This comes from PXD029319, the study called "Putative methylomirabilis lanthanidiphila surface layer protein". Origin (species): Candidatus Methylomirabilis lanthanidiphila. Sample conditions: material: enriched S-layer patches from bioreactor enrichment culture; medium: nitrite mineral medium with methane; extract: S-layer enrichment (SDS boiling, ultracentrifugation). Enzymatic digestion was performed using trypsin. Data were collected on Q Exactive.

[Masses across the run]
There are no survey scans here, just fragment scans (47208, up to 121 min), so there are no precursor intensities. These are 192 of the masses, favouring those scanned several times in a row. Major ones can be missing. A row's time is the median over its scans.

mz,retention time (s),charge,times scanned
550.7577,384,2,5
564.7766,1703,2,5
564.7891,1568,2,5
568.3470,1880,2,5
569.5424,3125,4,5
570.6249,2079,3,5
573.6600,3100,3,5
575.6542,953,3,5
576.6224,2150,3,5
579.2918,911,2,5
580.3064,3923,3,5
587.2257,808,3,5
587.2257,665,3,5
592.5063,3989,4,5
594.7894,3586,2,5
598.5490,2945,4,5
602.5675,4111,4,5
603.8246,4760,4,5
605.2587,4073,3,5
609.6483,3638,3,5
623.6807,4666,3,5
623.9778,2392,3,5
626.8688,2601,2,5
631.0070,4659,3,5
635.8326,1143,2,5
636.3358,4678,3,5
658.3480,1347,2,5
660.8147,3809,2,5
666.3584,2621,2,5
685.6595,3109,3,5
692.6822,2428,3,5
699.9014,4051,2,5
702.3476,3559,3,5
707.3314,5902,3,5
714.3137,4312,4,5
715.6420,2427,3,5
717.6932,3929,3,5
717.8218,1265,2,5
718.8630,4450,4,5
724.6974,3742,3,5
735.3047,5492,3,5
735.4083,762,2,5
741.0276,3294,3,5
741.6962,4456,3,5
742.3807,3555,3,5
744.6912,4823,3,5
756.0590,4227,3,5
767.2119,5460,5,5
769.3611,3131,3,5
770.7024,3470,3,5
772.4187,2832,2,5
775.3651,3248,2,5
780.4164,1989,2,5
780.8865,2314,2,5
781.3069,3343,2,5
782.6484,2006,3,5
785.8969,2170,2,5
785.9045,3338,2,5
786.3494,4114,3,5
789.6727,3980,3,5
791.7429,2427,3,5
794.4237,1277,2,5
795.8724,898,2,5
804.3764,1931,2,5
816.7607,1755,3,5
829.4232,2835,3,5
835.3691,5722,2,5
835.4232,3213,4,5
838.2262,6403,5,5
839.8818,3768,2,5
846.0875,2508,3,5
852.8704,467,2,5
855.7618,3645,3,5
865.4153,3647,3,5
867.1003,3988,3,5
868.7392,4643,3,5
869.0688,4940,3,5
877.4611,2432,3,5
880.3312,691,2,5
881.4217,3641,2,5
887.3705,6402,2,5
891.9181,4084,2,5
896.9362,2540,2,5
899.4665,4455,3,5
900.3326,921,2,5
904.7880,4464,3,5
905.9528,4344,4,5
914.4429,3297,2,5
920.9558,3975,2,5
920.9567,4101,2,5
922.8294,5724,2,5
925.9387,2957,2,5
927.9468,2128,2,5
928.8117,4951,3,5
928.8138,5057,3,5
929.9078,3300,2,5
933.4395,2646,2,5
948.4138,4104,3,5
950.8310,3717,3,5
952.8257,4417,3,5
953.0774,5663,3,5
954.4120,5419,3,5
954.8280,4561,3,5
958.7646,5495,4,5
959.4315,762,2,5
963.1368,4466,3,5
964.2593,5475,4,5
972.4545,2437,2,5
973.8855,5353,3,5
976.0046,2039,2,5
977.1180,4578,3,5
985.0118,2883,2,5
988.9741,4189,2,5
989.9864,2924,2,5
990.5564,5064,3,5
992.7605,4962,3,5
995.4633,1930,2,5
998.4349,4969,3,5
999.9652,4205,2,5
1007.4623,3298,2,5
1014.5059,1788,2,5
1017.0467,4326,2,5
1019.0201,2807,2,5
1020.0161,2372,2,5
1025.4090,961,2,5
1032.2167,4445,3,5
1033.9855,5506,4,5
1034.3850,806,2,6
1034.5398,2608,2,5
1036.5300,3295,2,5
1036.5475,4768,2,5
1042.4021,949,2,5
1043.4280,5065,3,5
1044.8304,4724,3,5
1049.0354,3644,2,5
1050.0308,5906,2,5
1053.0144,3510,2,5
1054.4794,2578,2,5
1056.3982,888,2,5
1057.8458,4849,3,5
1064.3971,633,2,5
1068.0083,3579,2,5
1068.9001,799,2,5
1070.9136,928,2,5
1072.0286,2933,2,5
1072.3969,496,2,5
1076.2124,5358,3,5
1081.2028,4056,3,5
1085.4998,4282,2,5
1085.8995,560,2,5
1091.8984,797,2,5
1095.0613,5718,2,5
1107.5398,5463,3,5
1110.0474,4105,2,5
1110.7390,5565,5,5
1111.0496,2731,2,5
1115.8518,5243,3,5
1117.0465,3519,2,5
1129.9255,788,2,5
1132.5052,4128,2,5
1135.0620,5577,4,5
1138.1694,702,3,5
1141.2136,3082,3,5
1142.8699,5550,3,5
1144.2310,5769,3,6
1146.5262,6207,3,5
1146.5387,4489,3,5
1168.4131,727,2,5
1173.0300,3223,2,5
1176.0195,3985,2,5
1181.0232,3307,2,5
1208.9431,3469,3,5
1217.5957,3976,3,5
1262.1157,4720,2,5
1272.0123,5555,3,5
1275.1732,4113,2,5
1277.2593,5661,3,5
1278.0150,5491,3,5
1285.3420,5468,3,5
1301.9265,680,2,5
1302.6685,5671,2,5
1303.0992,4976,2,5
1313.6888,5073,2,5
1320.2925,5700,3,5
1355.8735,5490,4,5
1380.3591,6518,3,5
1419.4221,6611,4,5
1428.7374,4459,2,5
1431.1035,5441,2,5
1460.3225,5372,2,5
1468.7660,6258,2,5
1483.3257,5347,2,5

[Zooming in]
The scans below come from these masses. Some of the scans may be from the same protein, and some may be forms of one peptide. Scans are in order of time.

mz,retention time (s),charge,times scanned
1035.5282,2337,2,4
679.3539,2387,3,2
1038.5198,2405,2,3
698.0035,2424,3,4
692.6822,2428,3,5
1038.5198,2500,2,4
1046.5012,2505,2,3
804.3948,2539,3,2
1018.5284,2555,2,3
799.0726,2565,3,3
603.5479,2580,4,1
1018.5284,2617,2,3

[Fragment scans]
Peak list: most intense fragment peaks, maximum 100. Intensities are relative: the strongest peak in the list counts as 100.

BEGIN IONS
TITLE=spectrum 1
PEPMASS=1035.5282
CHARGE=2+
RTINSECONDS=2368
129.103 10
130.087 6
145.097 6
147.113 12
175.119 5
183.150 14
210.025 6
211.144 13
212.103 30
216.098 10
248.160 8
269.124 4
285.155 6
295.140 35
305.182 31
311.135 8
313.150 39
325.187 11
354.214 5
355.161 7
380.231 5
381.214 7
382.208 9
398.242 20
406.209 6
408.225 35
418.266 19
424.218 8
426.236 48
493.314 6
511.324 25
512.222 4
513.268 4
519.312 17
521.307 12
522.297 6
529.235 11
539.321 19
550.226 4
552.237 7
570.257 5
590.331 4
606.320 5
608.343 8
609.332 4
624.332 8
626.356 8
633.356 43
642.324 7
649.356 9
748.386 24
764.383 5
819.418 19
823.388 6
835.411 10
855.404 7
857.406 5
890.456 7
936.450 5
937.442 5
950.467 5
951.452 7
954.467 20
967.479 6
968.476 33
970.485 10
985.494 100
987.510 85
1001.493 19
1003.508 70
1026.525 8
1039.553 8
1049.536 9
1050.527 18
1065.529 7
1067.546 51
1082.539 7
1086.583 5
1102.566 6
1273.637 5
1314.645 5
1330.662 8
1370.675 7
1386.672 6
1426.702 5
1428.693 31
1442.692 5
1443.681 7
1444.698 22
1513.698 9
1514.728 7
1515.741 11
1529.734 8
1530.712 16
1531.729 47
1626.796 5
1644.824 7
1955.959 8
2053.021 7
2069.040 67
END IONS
Best candidate: LPNTLSGGGGNVP(ox)AADNTLGTK [90%]
Explained peaks: 129.103 -> y1-H2O; 130.087 -> y1-NH3; 147.113 -> y1; 183.150 -> a2; 211.144 -> b2; 212.103 -> int. PN; 216.098 -> int. NT; 248.160 -> y2; 295.140 -> int. PNT-H2O; 305.182 -> y3; 313.150 -> int. PNT; 325.187 -> b3; 398.242 -> a4; 408.225 -> b4-H2O; 418.266 -> y4; 426.236 -> b4; 511.324 -> a5; 513.268 -> int. PNTLS; 519.312 -> y5; 521.307 -> b5-H2O; 522.297 -> b5-NH3; 539.321 -> b5; 608.343 -> b6-H2O; 609.332 -> b6-NH3; 626.356 -> b6; 633.356 -> y6; 748.386 -> y7; 819.418 -> y8; 890.456 -> y9; 950.467 -> b11-H2O; 951.452 -> b11-NH3; 968.476 -> b11; 970.485 -> y21-NH3^2; 985.494 -> y10-H2O; 1003.508 -> y10; 1026.525 -> prec-H2O^2; 1039.553 -> a12; 1049.536 -> b12-H2O; 1050.527 -> b12-NH3; 1067.546 -> b12; 1102.566 -> y11; 1273.637 -> y13; 1330.662 -> y14; 1370.675 -> y15-NH3; 1426.702 -> y16-H2O; 1444.698 -> y16; 1514.728 -> y17-NH3; 1515.741 -> y17-NH3 isotope; 1531.729 -> y17; 1626.796 -> y18-H2O; 1644.824 -> y18

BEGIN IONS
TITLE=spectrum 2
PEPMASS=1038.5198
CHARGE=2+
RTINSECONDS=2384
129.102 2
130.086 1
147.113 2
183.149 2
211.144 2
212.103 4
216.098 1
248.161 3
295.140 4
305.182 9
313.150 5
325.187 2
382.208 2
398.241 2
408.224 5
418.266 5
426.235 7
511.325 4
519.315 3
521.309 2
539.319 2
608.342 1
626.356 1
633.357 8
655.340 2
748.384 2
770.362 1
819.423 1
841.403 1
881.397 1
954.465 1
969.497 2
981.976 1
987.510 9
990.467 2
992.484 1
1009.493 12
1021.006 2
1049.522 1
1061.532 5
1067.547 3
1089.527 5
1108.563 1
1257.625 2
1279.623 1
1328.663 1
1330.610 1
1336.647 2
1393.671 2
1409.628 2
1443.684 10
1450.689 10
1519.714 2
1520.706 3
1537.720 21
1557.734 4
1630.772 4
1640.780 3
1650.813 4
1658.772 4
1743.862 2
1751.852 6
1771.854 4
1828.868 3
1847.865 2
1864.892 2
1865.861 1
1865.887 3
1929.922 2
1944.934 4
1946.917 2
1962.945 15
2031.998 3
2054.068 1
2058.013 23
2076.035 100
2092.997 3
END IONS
Best candidate: no reliable match

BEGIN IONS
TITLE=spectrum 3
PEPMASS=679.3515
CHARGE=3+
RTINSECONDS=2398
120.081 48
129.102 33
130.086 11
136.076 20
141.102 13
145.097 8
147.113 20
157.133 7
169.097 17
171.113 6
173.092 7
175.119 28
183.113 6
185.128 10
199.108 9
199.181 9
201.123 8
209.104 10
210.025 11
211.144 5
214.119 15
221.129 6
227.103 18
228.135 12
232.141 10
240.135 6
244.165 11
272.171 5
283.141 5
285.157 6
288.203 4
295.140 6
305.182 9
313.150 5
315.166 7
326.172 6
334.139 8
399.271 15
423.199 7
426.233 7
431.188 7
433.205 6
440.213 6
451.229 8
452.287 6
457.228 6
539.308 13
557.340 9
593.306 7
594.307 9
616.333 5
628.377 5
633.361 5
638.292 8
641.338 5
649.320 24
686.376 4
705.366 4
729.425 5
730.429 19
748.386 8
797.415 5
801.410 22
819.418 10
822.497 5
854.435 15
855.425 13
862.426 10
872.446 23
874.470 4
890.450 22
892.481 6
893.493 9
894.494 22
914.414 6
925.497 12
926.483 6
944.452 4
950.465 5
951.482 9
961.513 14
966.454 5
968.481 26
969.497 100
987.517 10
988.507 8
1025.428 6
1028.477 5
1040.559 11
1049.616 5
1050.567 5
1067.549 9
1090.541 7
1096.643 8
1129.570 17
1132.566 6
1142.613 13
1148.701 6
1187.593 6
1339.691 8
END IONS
Best candidate: unknown

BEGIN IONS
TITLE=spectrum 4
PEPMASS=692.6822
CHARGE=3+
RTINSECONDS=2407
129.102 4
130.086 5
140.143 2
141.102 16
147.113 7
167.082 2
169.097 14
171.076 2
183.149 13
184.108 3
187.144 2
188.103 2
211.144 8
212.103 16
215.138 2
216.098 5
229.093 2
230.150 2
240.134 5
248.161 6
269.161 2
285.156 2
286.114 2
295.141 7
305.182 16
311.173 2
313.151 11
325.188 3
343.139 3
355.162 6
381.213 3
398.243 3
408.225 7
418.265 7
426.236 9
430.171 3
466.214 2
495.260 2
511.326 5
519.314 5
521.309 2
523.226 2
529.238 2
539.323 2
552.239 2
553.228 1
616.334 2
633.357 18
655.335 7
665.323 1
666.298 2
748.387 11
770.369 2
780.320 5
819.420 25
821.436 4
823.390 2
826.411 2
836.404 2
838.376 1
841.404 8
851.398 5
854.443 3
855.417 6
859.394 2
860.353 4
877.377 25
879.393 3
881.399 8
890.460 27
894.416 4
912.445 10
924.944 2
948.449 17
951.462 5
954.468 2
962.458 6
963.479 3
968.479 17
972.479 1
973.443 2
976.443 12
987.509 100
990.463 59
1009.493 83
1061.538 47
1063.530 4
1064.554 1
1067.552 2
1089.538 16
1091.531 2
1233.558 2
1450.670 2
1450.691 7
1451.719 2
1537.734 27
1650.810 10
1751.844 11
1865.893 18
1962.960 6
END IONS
Against scan 1, the neutral mass is about 5.98 Da heavier. Recurring here: that scan's b11, b12, y1, y2, y3, y4, y5 and y6. Moved by the same mass: that scan's y10 to 1009.493, y16 to 1450.691, y17 to 1537.734, y18 to 1650.810.
Best candidate: LPNTLSGGGGNVPAADNTLGTK and a sodium ion in place of a proton (+21.982 Da), position not fixed by the fragments [90%]
Explained peaks: 129.102 -> y1-H2O; 130.086 -> y1-NH3; 147.113 -> y1; 183.149 -> a2; 211.144 -> b2; 229.093 -> int. GGN; 230.150 -> y2-H2O; 240.134 -> int. PAA; 248.161 -> y2; 286.114 -> int. GGGN; 295.141 -> int. PNT-H2O; 305.182 -> y3; 311.173 -> int. NVP; 313.151 -> int. PNT; 325.188 -> b3; 398.243 -> a4; 408.225 -> b4-H2O; 418.265 -> y4; 426.236 -> b4; 511.326 -> a5; 519.314 -> y5; 521.309 -> b5-H2O; 539.323 -> b5; 616.334 -> y6-NH3; 633.357 -> y6; 770.369 -> y7; 823.390 -> y8-H2O; 841.404 -> y8; 854.443 -> b10; 912.445 -> y9; 924.944 -> y20-NH3^2; 951.462 -> b11-NH3; 968.479 -> b11; 1009.493 -> y10; 1067.552 -> b12; 1091.531 -> y11-NH3; 1450.691 -> y16; 1537.734 -> y17; 1650.810 -> y18; 1751.844 -> y19; 1865.893 -> y20; 1962.960 -> y21

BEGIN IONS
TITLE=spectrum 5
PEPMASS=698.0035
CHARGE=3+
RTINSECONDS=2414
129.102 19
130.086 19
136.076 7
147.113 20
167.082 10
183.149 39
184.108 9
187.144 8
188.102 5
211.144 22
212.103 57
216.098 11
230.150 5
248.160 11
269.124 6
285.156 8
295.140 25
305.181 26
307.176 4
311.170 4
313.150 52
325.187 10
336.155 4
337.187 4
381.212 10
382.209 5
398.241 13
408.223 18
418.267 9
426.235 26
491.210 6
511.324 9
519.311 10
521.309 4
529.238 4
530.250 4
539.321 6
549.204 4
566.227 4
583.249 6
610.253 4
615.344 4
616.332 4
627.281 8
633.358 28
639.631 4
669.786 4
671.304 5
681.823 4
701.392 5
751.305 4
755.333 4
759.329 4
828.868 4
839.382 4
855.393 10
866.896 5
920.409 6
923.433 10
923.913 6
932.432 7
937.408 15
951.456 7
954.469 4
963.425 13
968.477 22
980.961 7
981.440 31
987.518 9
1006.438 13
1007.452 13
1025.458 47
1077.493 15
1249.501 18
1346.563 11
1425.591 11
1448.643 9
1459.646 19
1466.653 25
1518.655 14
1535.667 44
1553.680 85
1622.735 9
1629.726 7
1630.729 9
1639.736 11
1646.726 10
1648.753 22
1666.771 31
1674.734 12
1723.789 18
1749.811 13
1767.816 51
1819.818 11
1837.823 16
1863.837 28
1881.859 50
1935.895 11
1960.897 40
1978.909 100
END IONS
Against scan 4, the neutral mass is about 15.96 Da heavier. Shared peaks include scan 4's b5, b11, y1, y2, y3, y4, y5 and y6. Shifted by that mass: that scan's y10 to 1025.458, y16 to 1466.653, y17 to 1553.680, y18 to 1666.771, y19 to 1767.816.
Best candidate: LPNTLSGGGGNVPAADNTLGTK and a calcium ion in place of two protons (+37.947 Da), position not fixed by the fragments [90%]
Explained peaks: 129.102 -> y1-H2O; 130.086 -> y1-NH3; 147.113 -> y1; 183.149 -> a2; 184.108 -> int. PN-CO; 188.102 -> int. NT-CO; 211.144 -> b2; 212.103 -> int. PN; 216.098 -> int. NT; 230.150 -> y2-H2O; 248.160 -> y2; 295.140 -> int. PNT-H2O; 305.181 -> y3; 307.176 -> b3-H2O; 311.170 -> int. NVP; 313.150 -> int. PNT; 325.187 -> b3; 382.209 -> int. NVPA; 398.241 -> a4; 408.223 -> b4-H2O; 418.267 -> y4; 426.235 -> b4; 511.324 -> a5; 519.311 -> y5; 521.309 -> b5-H2O; 539.321 -> b5; 615.344 -> y6-H2O; 616.332 -> y6-NH3; 633.358 -> y6; 932.432 -> y20-H2O^2; 951.456 -> b11-NH3; 968.477 -> b11; 980.961 -> y21-H2O^2; 981.440 -> y21-NH3^2; 1007.452 -> y10-H2O; 1025.458 -> y10; 1448.643 -> y16-H2O; 1459.646 -> b16; 1466.653 -> y16; 1535.667 -> y17-H2O; 1553.680 -> y17; 1648.753 -> y18-H2O; 1666.771 -> y18; 1674.734 -> b18; 1749.811 -> y19-H2O; 1767.816 -> y19; 1863.837 -> y20-H2O; 1881.859 -> y20; 1960.897 -> y21-H2O; 1978.909 -> y21

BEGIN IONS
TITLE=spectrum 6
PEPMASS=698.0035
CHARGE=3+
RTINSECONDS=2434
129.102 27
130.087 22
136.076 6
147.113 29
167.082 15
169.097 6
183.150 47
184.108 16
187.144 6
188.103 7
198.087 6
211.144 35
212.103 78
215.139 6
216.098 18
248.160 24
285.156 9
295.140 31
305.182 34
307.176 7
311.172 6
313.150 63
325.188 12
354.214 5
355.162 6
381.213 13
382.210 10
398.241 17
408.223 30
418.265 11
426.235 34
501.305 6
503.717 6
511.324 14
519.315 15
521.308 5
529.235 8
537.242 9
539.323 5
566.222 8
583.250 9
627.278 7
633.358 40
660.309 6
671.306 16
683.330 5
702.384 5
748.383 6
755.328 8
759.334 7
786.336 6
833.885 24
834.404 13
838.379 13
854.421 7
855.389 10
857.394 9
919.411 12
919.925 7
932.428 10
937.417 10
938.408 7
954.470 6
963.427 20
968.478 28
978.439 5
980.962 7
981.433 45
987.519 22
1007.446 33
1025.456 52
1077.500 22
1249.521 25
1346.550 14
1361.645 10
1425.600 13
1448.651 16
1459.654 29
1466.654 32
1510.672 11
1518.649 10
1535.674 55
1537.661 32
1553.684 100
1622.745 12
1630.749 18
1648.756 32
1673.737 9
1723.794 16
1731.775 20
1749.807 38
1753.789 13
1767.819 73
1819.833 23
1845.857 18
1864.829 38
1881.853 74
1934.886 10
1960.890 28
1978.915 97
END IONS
Same precursor as scan 5 and at about the same time. The peaks in common include scan 5's y5, y6, y10, y16, y17, y19, y20 and y21.
Best candidate: LPNTLSGGGGNVPAADNTLGTK, carrying a calcium ion in place of two protons (+37.947 Da) at an undetermined site [90%]
Explained peaks: 129.102 -> y1-H2O; 130.087 -> y1-NH3; 147.113 -> y1; 169.097 -> int. PA; 183.150 -> a2; 184.108 -> int. PN-CO; 187.144 -> int. TL-CO; 188.103 -> int. NT-CO; 198.087 -> int. NT-H2O; 211.144 -> b2; 212.103 -> int. PN; 215.139 -> int. TL; 216.098 -> int. NT; 248.160 -> y2; 295.140 -> int. PNT-H2O; 305.182 -> y3; 307.176 -> b3-H2O; 311.172 -> int. NVP; 313.150 -> int. PNT; 325.188 -> b3; 382.210 -> int. NVPA; 398.241 -> a4; 408.223 -> b4-H2O; 418.265 -> y4; 426.235 -> b4; 501.305 -> y5-H2O; 511.324 -> a5; 519.315 -> y5; 521.308 -> b5-H2O; 539.323 -> b5; 633.358 -> y6; 660.309 -> y21^3; 786.336 -> y7; 833.885 -> y18^2; 932.428 -> y20-H2O^2; 968.478 -> b11; 980.962 -> y21-H2O^2; 981.433 -> y21-NH3^2; 1007.446 -> y10-H2O; 1025.456 -> y10; 1448.651 -> y16-H2O; 1459.654 -> b16; 1466.654 -> y16; 1535.674 -> y17-H2O; 1553.684 -> y17; 1648.756 -> y18-H2O; 1749.807 -> y19-H2O; 1767.819 -> y19; 1864.829 -> y20-NH3; 1881.853 -> y20; 1960.890 -> y21-H2O; 1978.915 -> y21

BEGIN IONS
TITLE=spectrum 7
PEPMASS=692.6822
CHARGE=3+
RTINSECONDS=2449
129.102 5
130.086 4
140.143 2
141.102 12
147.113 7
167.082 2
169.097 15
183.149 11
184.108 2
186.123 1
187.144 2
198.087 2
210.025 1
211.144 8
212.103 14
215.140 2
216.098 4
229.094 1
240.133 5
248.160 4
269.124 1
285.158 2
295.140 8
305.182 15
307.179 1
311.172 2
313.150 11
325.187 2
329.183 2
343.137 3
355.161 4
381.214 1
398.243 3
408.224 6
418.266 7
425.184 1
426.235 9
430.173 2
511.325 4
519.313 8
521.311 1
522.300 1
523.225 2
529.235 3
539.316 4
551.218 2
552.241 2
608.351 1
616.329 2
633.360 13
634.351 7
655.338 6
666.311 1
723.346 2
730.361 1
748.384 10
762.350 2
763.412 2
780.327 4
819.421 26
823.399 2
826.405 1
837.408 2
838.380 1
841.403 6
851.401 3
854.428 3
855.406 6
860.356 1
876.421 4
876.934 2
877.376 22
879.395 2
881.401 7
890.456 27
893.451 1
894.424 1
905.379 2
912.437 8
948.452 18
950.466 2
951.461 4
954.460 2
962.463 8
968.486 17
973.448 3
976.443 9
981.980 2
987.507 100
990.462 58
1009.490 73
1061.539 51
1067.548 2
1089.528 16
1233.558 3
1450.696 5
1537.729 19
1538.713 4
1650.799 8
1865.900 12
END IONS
Same precursor as scan 4. Shared peaks include that scan's y6, y8, y9, y10, y16, y17, y18 and y20.
Best candidate: LPNTLSGGGGNVPAADNTLGTK, carrying a sodium ion in place of a proton (+21.982 Da) at an undetermined site [90%]
Explained peaks: 129.102 -> y1-H2O; 130.086 -> y1-NH3; 147.113 -> y1; 183.149 -> a2; 211.144 -> b2; 229.094 -> int. GGN; 240.133 -> int. PAA; 248.160 -> y2; 295.140 -> int. PNT-H2O; 305.182 -> y3; 307.179 -> b3-H2O; 311.172 -> int. NVP; 313.150 -> int. PNT; 325.187 -> b3; 329.183 -> int. NTL; 398.243 -> a4; 408.224 -> b4-H2O; 418.266 -> y4; 426.235 -> b4; 511.325 -> a5; 519.313 -> y5; 521.311 -> b5-H2O; 522.300 -> b5-NH3; 539.316 -> b5; 616.329 -> y6-NH3; 633.360 -> y6; 823.399 -> y8-H2O; 837.408 -> b10-NH3; 841.403 -> y8; 854.428 -> b10; 876.421 -> y19^2; 894.424 -> y9-H2O; 912.437 -> y9; 950.466 -> b11-H2O; 951.461 -> b11-NH3; 968.486 -> b11; 981.980 -> y21^2; 1009.490 -> y10; 1067.548 -> b12; 1450.696 -> y16; 1537.729 -> y17; 1650.799 -> y18; 1865.900 -> y20

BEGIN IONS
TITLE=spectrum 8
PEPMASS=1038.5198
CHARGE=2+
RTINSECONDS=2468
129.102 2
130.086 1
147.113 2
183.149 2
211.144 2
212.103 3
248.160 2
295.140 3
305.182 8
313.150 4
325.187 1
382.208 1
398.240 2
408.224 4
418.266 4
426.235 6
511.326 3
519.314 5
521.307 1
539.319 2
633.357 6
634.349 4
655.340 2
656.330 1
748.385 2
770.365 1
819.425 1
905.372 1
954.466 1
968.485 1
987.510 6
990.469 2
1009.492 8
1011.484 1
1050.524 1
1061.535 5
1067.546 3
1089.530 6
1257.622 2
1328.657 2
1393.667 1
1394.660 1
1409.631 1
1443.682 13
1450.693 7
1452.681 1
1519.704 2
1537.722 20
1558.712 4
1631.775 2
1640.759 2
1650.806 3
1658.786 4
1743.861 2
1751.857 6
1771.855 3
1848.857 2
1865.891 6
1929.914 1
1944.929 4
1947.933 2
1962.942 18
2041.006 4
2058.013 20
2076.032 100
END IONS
The same neutral mass and time as scan 7, whose y4, y5, y6, y10, y16, y17, y18 and y20 recur. So it is probably the same peptide, though this scan can't settle it alone.
Best candidate: no reliable match

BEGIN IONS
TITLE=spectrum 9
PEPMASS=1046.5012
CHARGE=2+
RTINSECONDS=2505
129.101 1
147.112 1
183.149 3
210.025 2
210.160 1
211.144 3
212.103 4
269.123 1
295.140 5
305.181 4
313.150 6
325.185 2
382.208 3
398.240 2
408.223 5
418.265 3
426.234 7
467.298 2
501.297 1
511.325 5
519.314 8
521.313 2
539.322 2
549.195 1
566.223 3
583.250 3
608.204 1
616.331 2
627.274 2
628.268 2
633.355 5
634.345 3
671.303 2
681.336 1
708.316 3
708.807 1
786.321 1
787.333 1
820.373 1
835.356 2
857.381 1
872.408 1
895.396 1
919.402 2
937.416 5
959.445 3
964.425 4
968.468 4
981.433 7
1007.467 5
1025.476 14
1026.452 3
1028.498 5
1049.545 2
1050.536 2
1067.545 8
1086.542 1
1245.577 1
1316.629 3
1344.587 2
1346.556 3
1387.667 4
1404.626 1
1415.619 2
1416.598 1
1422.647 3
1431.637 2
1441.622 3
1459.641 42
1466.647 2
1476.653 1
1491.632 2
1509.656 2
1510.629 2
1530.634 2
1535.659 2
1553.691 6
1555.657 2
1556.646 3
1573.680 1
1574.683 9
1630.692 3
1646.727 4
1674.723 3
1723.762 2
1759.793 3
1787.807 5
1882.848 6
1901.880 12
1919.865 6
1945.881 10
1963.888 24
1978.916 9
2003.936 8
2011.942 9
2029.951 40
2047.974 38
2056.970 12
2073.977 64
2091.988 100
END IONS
The same neutral mass as scan 5, in a different charge state, but 2 min later. Shared peaks include scan 5's y3, y4, y5, y6, y10, y16, y17 and y21.
Best candidate: LPNTLSGGGGNVPAADNTLGTK + a calcium ion in place of two protons (+37.947 Da) (site open) [90%]
Explained peaks: 129.101 -> y1-H2O; 147.112 -> y1; 183.149 -> a2; 211.144 -> b2; 295.140 -> int. PNT-H2O; 305.181 -> y3; 313.150 -> int. PNT; 325.185 -> b3; 382.208 -> int. NVPA; 398.240 -> a4; 408.223 -> b4-H2O; 418.265 -> y4; 426.234 -> b4; 501.297 -> y5-H2O; 511.325 -> a5; 519.314 -> y5; 521.313 -> b5-H2O; 539.322 -> b5; 616.331 -> y6-NH3; 633.355 -> y6; 786.321 -> y7; 857.381 -> y8; 968.468 -> b11; 981.433 -> y21-NH3^2; 1025.476 -> y10; 1049.545 -> b12-H2O; 1050.536 -> b12-NH3; 1067.545 -> b12; 1441.622 -> b16-H2O; 1459.641 -> b16; 1466.647 -> y16; 1535.659 -> y17-H2O; 1553.691 -> y17; 1555.657 -> b17-H2O; 1556.646 -> b17-NH3; 1573.680 -> b17; 1674.723 -> b18; 1787.807 -> b19; 1945.881 -> b21; 1978.916 -> y21; 2091.988 -> prec

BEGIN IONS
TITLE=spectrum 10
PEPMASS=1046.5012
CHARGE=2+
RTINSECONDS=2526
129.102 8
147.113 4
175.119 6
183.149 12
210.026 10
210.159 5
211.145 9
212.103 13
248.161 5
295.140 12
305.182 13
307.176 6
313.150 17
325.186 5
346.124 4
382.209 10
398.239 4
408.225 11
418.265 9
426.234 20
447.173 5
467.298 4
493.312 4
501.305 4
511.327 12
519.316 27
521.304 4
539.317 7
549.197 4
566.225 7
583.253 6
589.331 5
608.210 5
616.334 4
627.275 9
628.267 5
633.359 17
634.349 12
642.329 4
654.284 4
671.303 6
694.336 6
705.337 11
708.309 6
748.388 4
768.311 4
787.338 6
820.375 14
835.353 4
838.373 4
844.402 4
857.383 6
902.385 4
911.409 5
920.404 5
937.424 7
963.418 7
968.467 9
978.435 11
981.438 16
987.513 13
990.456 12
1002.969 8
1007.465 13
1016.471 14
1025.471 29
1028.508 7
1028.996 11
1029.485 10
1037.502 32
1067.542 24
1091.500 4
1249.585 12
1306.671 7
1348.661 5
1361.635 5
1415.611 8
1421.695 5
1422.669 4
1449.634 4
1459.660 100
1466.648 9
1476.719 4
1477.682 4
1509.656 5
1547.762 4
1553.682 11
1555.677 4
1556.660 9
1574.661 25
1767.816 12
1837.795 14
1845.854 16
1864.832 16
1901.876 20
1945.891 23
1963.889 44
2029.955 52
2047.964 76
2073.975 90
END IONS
The same precursor as scan 9 and at about the same time. The peaks in common include scan 9's y1, y3, y4, y5, y6, y10, y16 and y17.
Best candidate: LPNTLSGGGGNVPAADNTLGTK, carrying a calcium ion in place of two protons (+37.947 Da) at an undetermined site [90%]
Explained peaks: 129.102 -> y1-H2O; 147.113 -> y1; 183.149 -> a2; 211.145 -> b2; 248.161 -> y2; 295.140 -> int. PNT-H2O; 305.182 -> y3; 307.176 -> b3-H2O; 313.150 -> int. PNT; 325.186 -> b3; 382.209 -> int. NVPA; 398.239 -> a4; 408.225 -> b4-H2O; 418.265 -> y4; 426.234 -> b4; 501.305 -> y5-H2O; 519.316 -> y5; 521.304 -> b5-H2O; 539.317 -> b5; 616.334 -> y6-NH3; 633.359 -> y6; 768.311 -> y7-H2O; 968.467 -> b11; 981.438 -> y21-NH3^2; 1025.471 -> y10; 1037.502 -> prec-H2O^2; 1067.542 -> b12; 1306.671 -> b15; 1449.634 -> y16-NH3; 1459.660 -> b16; 1466.648 -> y16; 1553.682 -> y17; 1555.677 -> b17-H2O; 1556.660 -> b17-NH3; 1767.816 -> y19; 1864.832 -> y20-NH3; 1945.891 -> b21

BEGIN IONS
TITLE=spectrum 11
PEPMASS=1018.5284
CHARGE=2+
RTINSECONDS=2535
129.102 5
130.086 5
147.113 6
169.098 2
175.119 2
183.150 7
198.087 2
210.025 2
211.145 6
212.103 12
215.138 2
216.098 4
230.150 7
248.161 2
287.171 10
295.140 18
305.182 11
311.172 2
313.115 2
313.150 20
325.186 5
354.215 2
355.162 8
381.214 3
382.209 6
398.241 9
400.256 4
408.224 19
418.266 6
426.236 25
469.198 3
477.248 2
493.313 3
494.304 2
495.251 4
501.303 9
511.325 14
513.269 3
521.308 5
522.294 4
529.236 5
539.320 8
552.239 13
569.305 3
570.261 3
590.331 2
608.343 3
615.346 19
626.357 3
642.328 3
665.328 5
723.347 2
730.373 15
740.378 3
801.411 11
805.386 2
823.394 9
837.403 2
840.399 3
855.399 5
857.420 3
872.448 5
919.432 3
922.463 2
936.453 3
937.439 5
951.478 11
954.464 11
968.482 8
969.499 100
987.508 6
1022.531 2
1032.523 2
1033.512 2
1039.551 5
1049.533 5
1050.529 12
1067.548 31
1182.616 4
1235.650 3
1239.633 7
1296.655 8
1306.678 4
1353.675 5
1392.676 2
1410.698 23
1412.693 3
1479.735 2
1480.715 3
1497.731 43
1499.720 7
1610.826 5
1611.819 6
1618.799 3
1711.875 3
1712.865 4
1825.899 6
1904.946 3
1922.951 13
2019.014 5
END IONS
Compared with scan 1, this peptide measures about 34.00 Da lighter. Shared peaks include scan 1's b5, b6, b11, b12, y1, y2, y3 and y4. Moved by the same mass: that scan's y10 to 969.499, y13 to 1239.633, y14 to 1296.655, y16 to 1410.698, y17 to 1497.731.
Best candidate: LPNTLSGGGGNVPAADNT(-h2o)LGTK [85%]; another sequence or form [15%]
Explained peaks: 129.102 -> y1-H2O; 130.086 -> y1-NH3; 147.113 -> y1; 169.098 -> int. PA; 183.150 -> a2; 198.087 -> int. NT(-h2o); 211.145 -> b2; 212.103 -> int. PN; 215.138 -> int. TL; 216.098 -> int. NT; 230.150 -> y2-H2O; 248.161 -> y2; 287.171 -> y3-H2O; 295.140 -> int. PNT-H2O; 305.182 -> y3; 311.172 -> int. NVP; 313.115 -> int. DNT(-h2o); 313.150 -> int. PNT; 325.186 -> b3; 355.162 -> int. PAAD; 382.209 -> int. NVPA; 398.241 -> a4; 400.256 -> y4-H2O; 408.224 -> b4-H2O; 418.266 -> y4; 426.236 -> b4; 501.303 -> y5; 511.325 -> a5; 513.269 -> int. PNTLS; 521.308 -> b5-H2O; 522.294 -> b5-NH3; 539.320 -> b5; 552.239 -> int. PAADNT(-h2o); 608.343 -> b6-H2O; 615.346 -> y6; 626.357 -> b6; 730.373 -> y7; 801.411 -> y8; 872.448 -> y9; 968.482 -> b11; 969.499 -> y10; 1039.551 -> a12; 1049.533 -> b12-H2O; 1050.529 -> b12-NH3; 1067.548 -> b12; 1182.616 -> y12; 1235.650 -> b14; 1239.633 -> y13; 1296.655 -> y14; 1306.678 -> b15; 1353.675 -> y15; 1392.676 -> y16-H2O; 1410.698 -> y16; 1480.715 -> y17-NH3; 1497.731 -> y17; 1610.826 -> y18; 1611.819 -> y18 isotope; 1618.799 -> b18; 1711.875 -> y19; 1712.865 -> y19 isotope; 1825.899 -> y20; 1904.946 -> y21-H2O; 1922.951 -> y21

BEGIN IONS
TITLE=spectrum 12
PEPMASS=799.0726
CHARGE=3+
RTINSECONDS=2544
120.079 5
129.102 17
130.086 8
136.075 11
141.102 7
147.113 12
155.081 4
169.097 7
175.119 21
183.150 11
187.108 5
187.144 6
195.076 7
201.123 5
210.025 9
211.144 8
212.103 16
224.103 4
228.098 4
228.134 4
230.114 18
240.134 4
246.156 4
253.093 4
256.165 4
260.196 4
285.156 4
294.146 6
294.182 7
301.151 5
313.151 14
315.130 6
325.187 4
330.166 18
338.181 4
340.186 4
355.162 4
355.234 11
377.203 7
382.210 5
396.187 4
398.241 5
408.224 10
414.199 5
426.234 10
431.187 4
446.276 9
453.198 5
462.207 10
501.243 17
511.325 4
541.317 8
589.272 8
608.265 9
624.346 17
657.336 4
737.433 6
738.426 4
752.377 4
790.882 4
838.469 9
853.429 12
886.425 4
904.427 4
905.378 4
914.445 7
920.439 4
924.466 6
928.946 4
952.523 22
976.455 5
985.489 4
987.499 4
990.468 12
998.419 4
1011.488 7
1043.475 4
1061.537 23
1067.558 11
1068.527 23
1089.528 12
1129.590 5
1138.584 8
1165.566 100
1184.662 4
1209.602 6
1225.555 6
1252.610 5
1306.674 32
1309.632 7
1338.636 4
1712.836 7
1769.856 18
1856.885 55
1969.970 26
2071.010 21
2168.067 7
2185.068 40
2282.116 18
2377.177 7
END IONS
Best candidate: not identified

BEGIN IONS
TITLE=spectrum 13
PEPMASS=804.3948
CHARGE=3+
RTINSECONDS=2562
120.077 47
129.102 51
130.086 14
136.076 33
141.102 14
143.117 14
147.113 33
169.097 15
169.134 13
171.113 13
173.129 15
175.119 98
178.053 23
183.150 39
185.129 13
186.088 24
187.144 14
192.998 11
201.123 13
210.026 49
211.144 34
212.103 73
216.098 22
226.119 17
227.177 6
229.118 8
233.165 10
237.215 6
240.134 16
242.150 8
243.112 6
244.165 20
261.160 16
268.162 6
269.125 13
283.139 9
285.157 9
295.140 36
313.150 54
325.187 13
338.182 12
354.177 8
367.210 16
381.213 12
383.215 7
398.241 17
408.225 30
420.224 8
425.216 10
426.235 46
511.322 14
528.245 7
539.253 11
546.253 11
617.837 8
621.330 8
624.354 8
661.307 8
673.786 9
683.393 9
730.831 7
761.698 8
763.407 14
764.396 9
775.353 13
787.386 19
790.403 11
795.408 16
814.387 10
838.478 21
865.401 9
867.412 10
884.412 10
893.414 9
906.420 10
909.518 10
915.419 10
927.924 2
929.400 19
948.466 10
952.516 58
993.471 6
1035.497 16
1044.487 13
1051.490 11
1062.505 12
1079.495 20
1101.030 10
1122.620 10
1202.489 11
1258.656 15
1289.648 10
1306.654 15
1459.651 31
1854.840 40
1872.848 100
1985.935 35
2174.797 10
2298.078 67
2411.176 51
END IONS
Compared with scan 5, this peptide measures about 319.17 Da heavier. Shared peaks include that scan's b2, b3, b4 and b16. Shifted by that mass: that scan's y5 to 838.478 (y7 here), y6 to 952.516 (y8 here), y17 to 1872.848 (y19 here), y18 to 1985.935 (y20 here), y21 to 2298.078 (y23 here).
Best candidate: LPNTLSGGGGNVPAADNTLGTKYR with a calcium ion in place of two protons (+37.947 Da) (unlocalised) [90%]
Explained peaks: 136.076 -> Imm-Y; 175.119 -> y1; 183.150 -> a2; 211.144 -> b2; 240.134 -> int. PAA; 295.140 -> int. PNT-H2O; 313.150 -> int. PNT; 325.187 -> b3; 338.182 -> y2; 398.241 -> a4; 408.225 -> b4-H2O; 426.235 -> b4; 838.478 -> y7; 884.412 -> y18-H2O^2; 893.414 -> y18^2; 927.924 -> y19-H2O^2; 952.516 -> y8; 993.471 -> y20^2; 1289.648 -> b15-NH3; 1459.651 -> b16; 1854.840 -> y19-H2O; 1872.848 -> y19; 1985.935 -> y20; 2298.078 -> y23; 2411.176 -> prec

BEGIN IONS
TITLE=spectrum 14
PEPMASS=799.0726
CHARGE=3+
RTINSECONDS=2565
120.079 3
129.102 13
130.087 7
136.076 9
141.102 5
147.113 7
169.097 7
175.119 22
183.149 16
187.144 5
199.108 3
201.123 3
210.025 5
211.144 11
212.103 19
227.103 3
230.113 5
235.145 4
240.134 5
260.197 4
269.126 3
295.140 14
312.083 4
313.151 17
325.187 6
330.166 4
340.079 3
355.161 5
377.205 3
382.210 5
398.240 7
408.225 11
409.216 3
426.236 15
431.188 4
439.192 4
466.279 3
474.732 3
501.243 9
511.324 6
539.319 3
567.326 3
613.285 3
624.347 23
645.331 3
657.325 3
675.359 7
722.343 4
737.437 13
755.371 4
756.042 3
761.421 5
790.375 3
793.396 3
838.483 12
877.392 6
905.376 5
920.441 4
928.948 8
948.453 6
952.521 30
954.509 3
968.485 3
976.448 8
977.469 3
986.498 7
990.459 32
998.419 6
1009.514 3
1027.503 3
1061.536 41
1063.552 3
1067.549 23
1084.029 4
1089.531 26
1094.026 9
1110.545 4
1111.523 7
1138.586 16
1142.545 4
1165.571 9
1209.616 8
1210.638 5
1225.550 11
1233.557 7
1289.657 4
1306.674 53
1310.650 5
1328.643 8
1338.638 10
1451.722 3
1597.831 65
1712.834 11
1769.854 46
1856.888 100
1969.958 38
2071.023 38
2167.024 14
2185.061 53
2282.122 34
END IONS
Best candidate: no peptide assigned

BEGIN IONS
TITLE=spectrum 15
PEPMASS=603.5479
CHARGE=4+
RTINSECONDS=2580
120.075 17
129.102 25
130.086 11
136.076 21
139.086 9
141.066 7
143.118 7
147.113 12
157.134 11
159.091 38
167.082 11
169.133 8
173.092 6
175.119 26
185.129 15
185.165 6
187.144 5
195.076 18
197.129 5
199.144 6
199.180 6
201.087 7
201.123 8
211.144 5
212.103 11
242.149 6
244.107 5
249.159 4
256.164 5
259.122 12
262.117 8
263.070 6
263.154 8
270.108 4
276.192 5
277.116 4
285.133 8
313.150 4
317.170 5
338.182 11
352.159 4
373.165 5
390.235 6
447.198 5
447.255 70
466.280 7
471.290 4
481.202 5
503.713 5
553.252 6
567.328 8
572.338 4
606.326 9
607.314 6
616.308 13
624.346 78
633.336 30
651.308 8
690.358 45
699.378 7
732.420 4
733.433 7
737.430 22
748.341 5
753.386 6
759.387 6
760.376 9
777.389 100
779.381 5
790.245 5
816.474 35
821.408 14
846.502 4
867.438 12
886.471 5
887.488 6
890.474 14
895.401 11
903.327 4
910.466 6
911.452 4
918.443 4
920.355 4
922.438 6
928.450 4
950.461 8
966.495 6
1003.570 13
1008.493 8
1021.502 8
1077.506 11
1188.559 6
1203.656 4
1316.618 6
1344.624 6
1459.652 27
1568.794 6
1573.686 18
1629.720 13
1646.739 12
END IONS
Same neutral mass as scan 13, at another charge and at about the same time. The peaks in common include scan 13's b2, b16, y1 and y2.
Best candidate: LPNTLSGGGGNVPAADNTLGTKYR plus a calcium ion in place of two protons (+37.947 Da), site not determined [90%]
Explained peaks: 136.076 -> Imm-Y; 175.119 -> y1; 211.144 -> b2; 313.150 -> int. PNT; 338.182 -> y2; 466.280 -> y3; 553.252 -> y9^2; 567.328 -> y4; 607.314 -> y5-NH3; 624.346 -> y5; 737.430 -> y6; 950.461 -> b11-H2O; 1344.624 -> y12; 1459.652 -> b16; 1573.686 -> b17

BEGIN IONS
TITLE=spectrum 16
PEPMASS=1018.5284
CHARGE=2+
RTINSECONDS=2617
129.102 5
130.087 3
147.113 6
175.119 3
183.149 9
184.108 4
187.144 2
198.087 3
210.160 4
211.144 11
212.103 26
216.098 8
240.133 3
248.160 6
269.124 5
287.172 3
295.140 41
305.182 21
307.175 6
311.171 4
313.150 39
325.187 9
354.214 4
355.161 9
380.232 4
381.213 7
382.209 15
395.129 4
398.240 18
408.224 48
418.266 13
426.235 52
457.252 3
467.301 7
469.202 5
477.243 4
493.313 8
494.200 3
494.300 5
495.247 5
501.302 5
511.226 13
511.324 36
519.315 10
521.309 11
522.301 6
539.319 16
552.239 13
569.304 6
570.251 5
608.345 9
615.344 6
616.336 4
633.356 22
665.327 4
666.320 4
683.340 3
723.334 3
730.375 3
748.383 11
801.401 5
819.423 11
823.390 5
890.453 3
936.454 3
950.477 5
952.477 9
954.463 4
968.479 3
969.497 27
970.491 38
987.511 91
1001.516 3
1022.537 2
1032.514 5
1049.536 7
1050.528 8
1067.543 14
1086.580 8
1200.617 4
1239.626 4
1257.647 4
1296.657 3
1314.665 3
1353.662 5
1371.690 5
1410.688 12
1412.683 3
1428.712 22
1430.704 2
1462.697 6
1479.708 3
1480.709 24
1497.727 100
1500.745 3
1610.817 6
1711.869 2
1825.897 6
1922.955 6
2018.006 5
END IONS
The same precursor as scan 11. A modification may sit on another residue here, which would move the fragments between the two sites. Recurring here: that scan's y2, y3, y4, y17, y18, y19, y20 and y21.
Best candidate: LPNTLS(-h2o)GGGGNVPAADNTLGTK [90%]
Explained peaks: 129.102 -> y1-H2O; 130.087 -> y1-NH3; 147.113 -> y1; 183.149 -> a2; 184.108 -> int. PN-CO; 198.087 -> int. NT-H2O; 211.144 -> b2; 212.103 -> int. PN; 216.098 -> int. NT; 240.133 -> int. LS(-h2o)G; 248.160 -> y2; 287.172 -> y3-H2O; 295.140 -> int. PNT-H2O; 305.182 -> y3; 307.175 -> b3-H2O; 311.171 -> int. NVP; 313.150 -> int. PNT; 325.187 -> b3; 355.161 -> int. PAAD; 382.209 -> int. NVPA; 398.240 -> a4; 408.224 -> b4-H2O; 418.266 -> y4; 426.235 -> b4; 469.202 -> int. PAADN; 501.302 -> y5-H2O; 511.324 -> a5; 519.315 -> y5; 521.309 -> b5-H2O; 539.319 -> b5; 570.251 -> int. PAADNT; 608.345 -> b6; 615.344 -> y6-H2O; 616.336 -> y6-NH3; 633.356 -> y6; 730.375 -> y7-H2O; 748.383 -> y7; 801.401 -> y8-H2O; 819.423 -> y8; 890.453 -> y9; 950.477 -> b11; 969.497 -> y10-H2O; 970.491 -> y10-NH3; 987.511 -> y10; 1032.514 -> b12-NH3; 1049.536 -> b12; 1086.580 -> y11; 1200.617 -> y12; 1239.626 -> y13-H2O; 1257.647 -> y13; 1296.657 -> y14-H2O; 1314.665 -> y14; 1353.662 -> y15-H2O; 1371.690 -> y15; 1410.688 -> y16-H2O; 1428.712 -> y16; 1479.708 -> y17-H2O; 1480.709 -> y17-NH3; 1497.727 -> y17; 1610.817 -> y18; 1711.869 -> y19; 1825.897 -> y20; 1922.955 -> y21

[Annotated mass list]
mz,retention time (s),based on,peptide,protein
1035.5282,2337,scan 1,LPNTLSGGGGNVP(ox)AADNTLGTK,IPTL-CTERM protein sorting domain-containing protein (A0A564ZIL9)
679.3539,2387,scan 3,unlabelled,-
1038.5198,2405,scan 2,unlabelled,-
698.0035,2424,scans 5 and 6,"LPNTLSGGGGNVPAADNTLGTK and a calcium ion in place of two protons (+37.947 Da), position not fixed by the fragments",IPTL-CTERM protein sorting domain-containing protein (A0A564ZIL9)
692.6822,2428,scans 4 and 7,"LPNTLSGGGGNVPAADNTLGTK plus a sodium ion in place of a proton (+21.982 Da), site not determined",IPTL-CTERM protein sorting domain-containing protein (A0A564ZIL9)
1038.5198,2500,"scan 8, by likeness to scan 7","LPNTLSGGGGNVPAADNTLGTK plus a sodium ion in place of a proton (+21.982 Da), site not determined",IPTL-CTERM protein sorting domain-containing protein (A0A564ZIL9)
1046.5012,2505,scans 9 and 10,"LPNTLSGGGGNVPAADNTLGTK plus a calcium ion in place of two protons (+37.947 Da), site not determined",IPTL-CTERM protein sorting domain-containing protein (A0A564ZIL9)
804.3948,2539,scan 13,"LPNTLSGGGGNVPAADNTLGTKYR and a calcium ion in place of two protons (+37.947 Da), position not fixed by the fragments",IPTL-CTERM protein sorting domain-containing protein (A0A564ZIL9)
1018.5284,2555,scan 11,LPNTLSGGGGNVPAADNT(-h2o)LGTK,IPTL-CTERM protein sorting domain-containing protein (A0A564ZIL9)
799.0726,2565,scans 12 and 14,unlabelled,-
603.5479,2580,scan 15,"LPNTLSGGGGNVPAADNTLGTKYR and a calcium ion in place of two protons (+37.947 Da), position not fixed by the fragments",IPTL-CTERM protein sorting domain-containing protein (A0A564ZIL9)
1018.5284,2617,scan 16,LPNTLS(-h2o)GGGGNVPAADNTLGTK,IPTL-CTERM protein sorting domain-containing protein (A0A564ZIL9)

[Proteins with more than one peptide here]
- Scans 1, 4, 5, 6, 7, 9, 10, 11, 13, 15 and 16: 2 peptides of IPTL-CTERM protein sorting domain-containing protein (MELA_00855, A0A564ZIL9). These scans cover residues 150-173 of its 316 residues.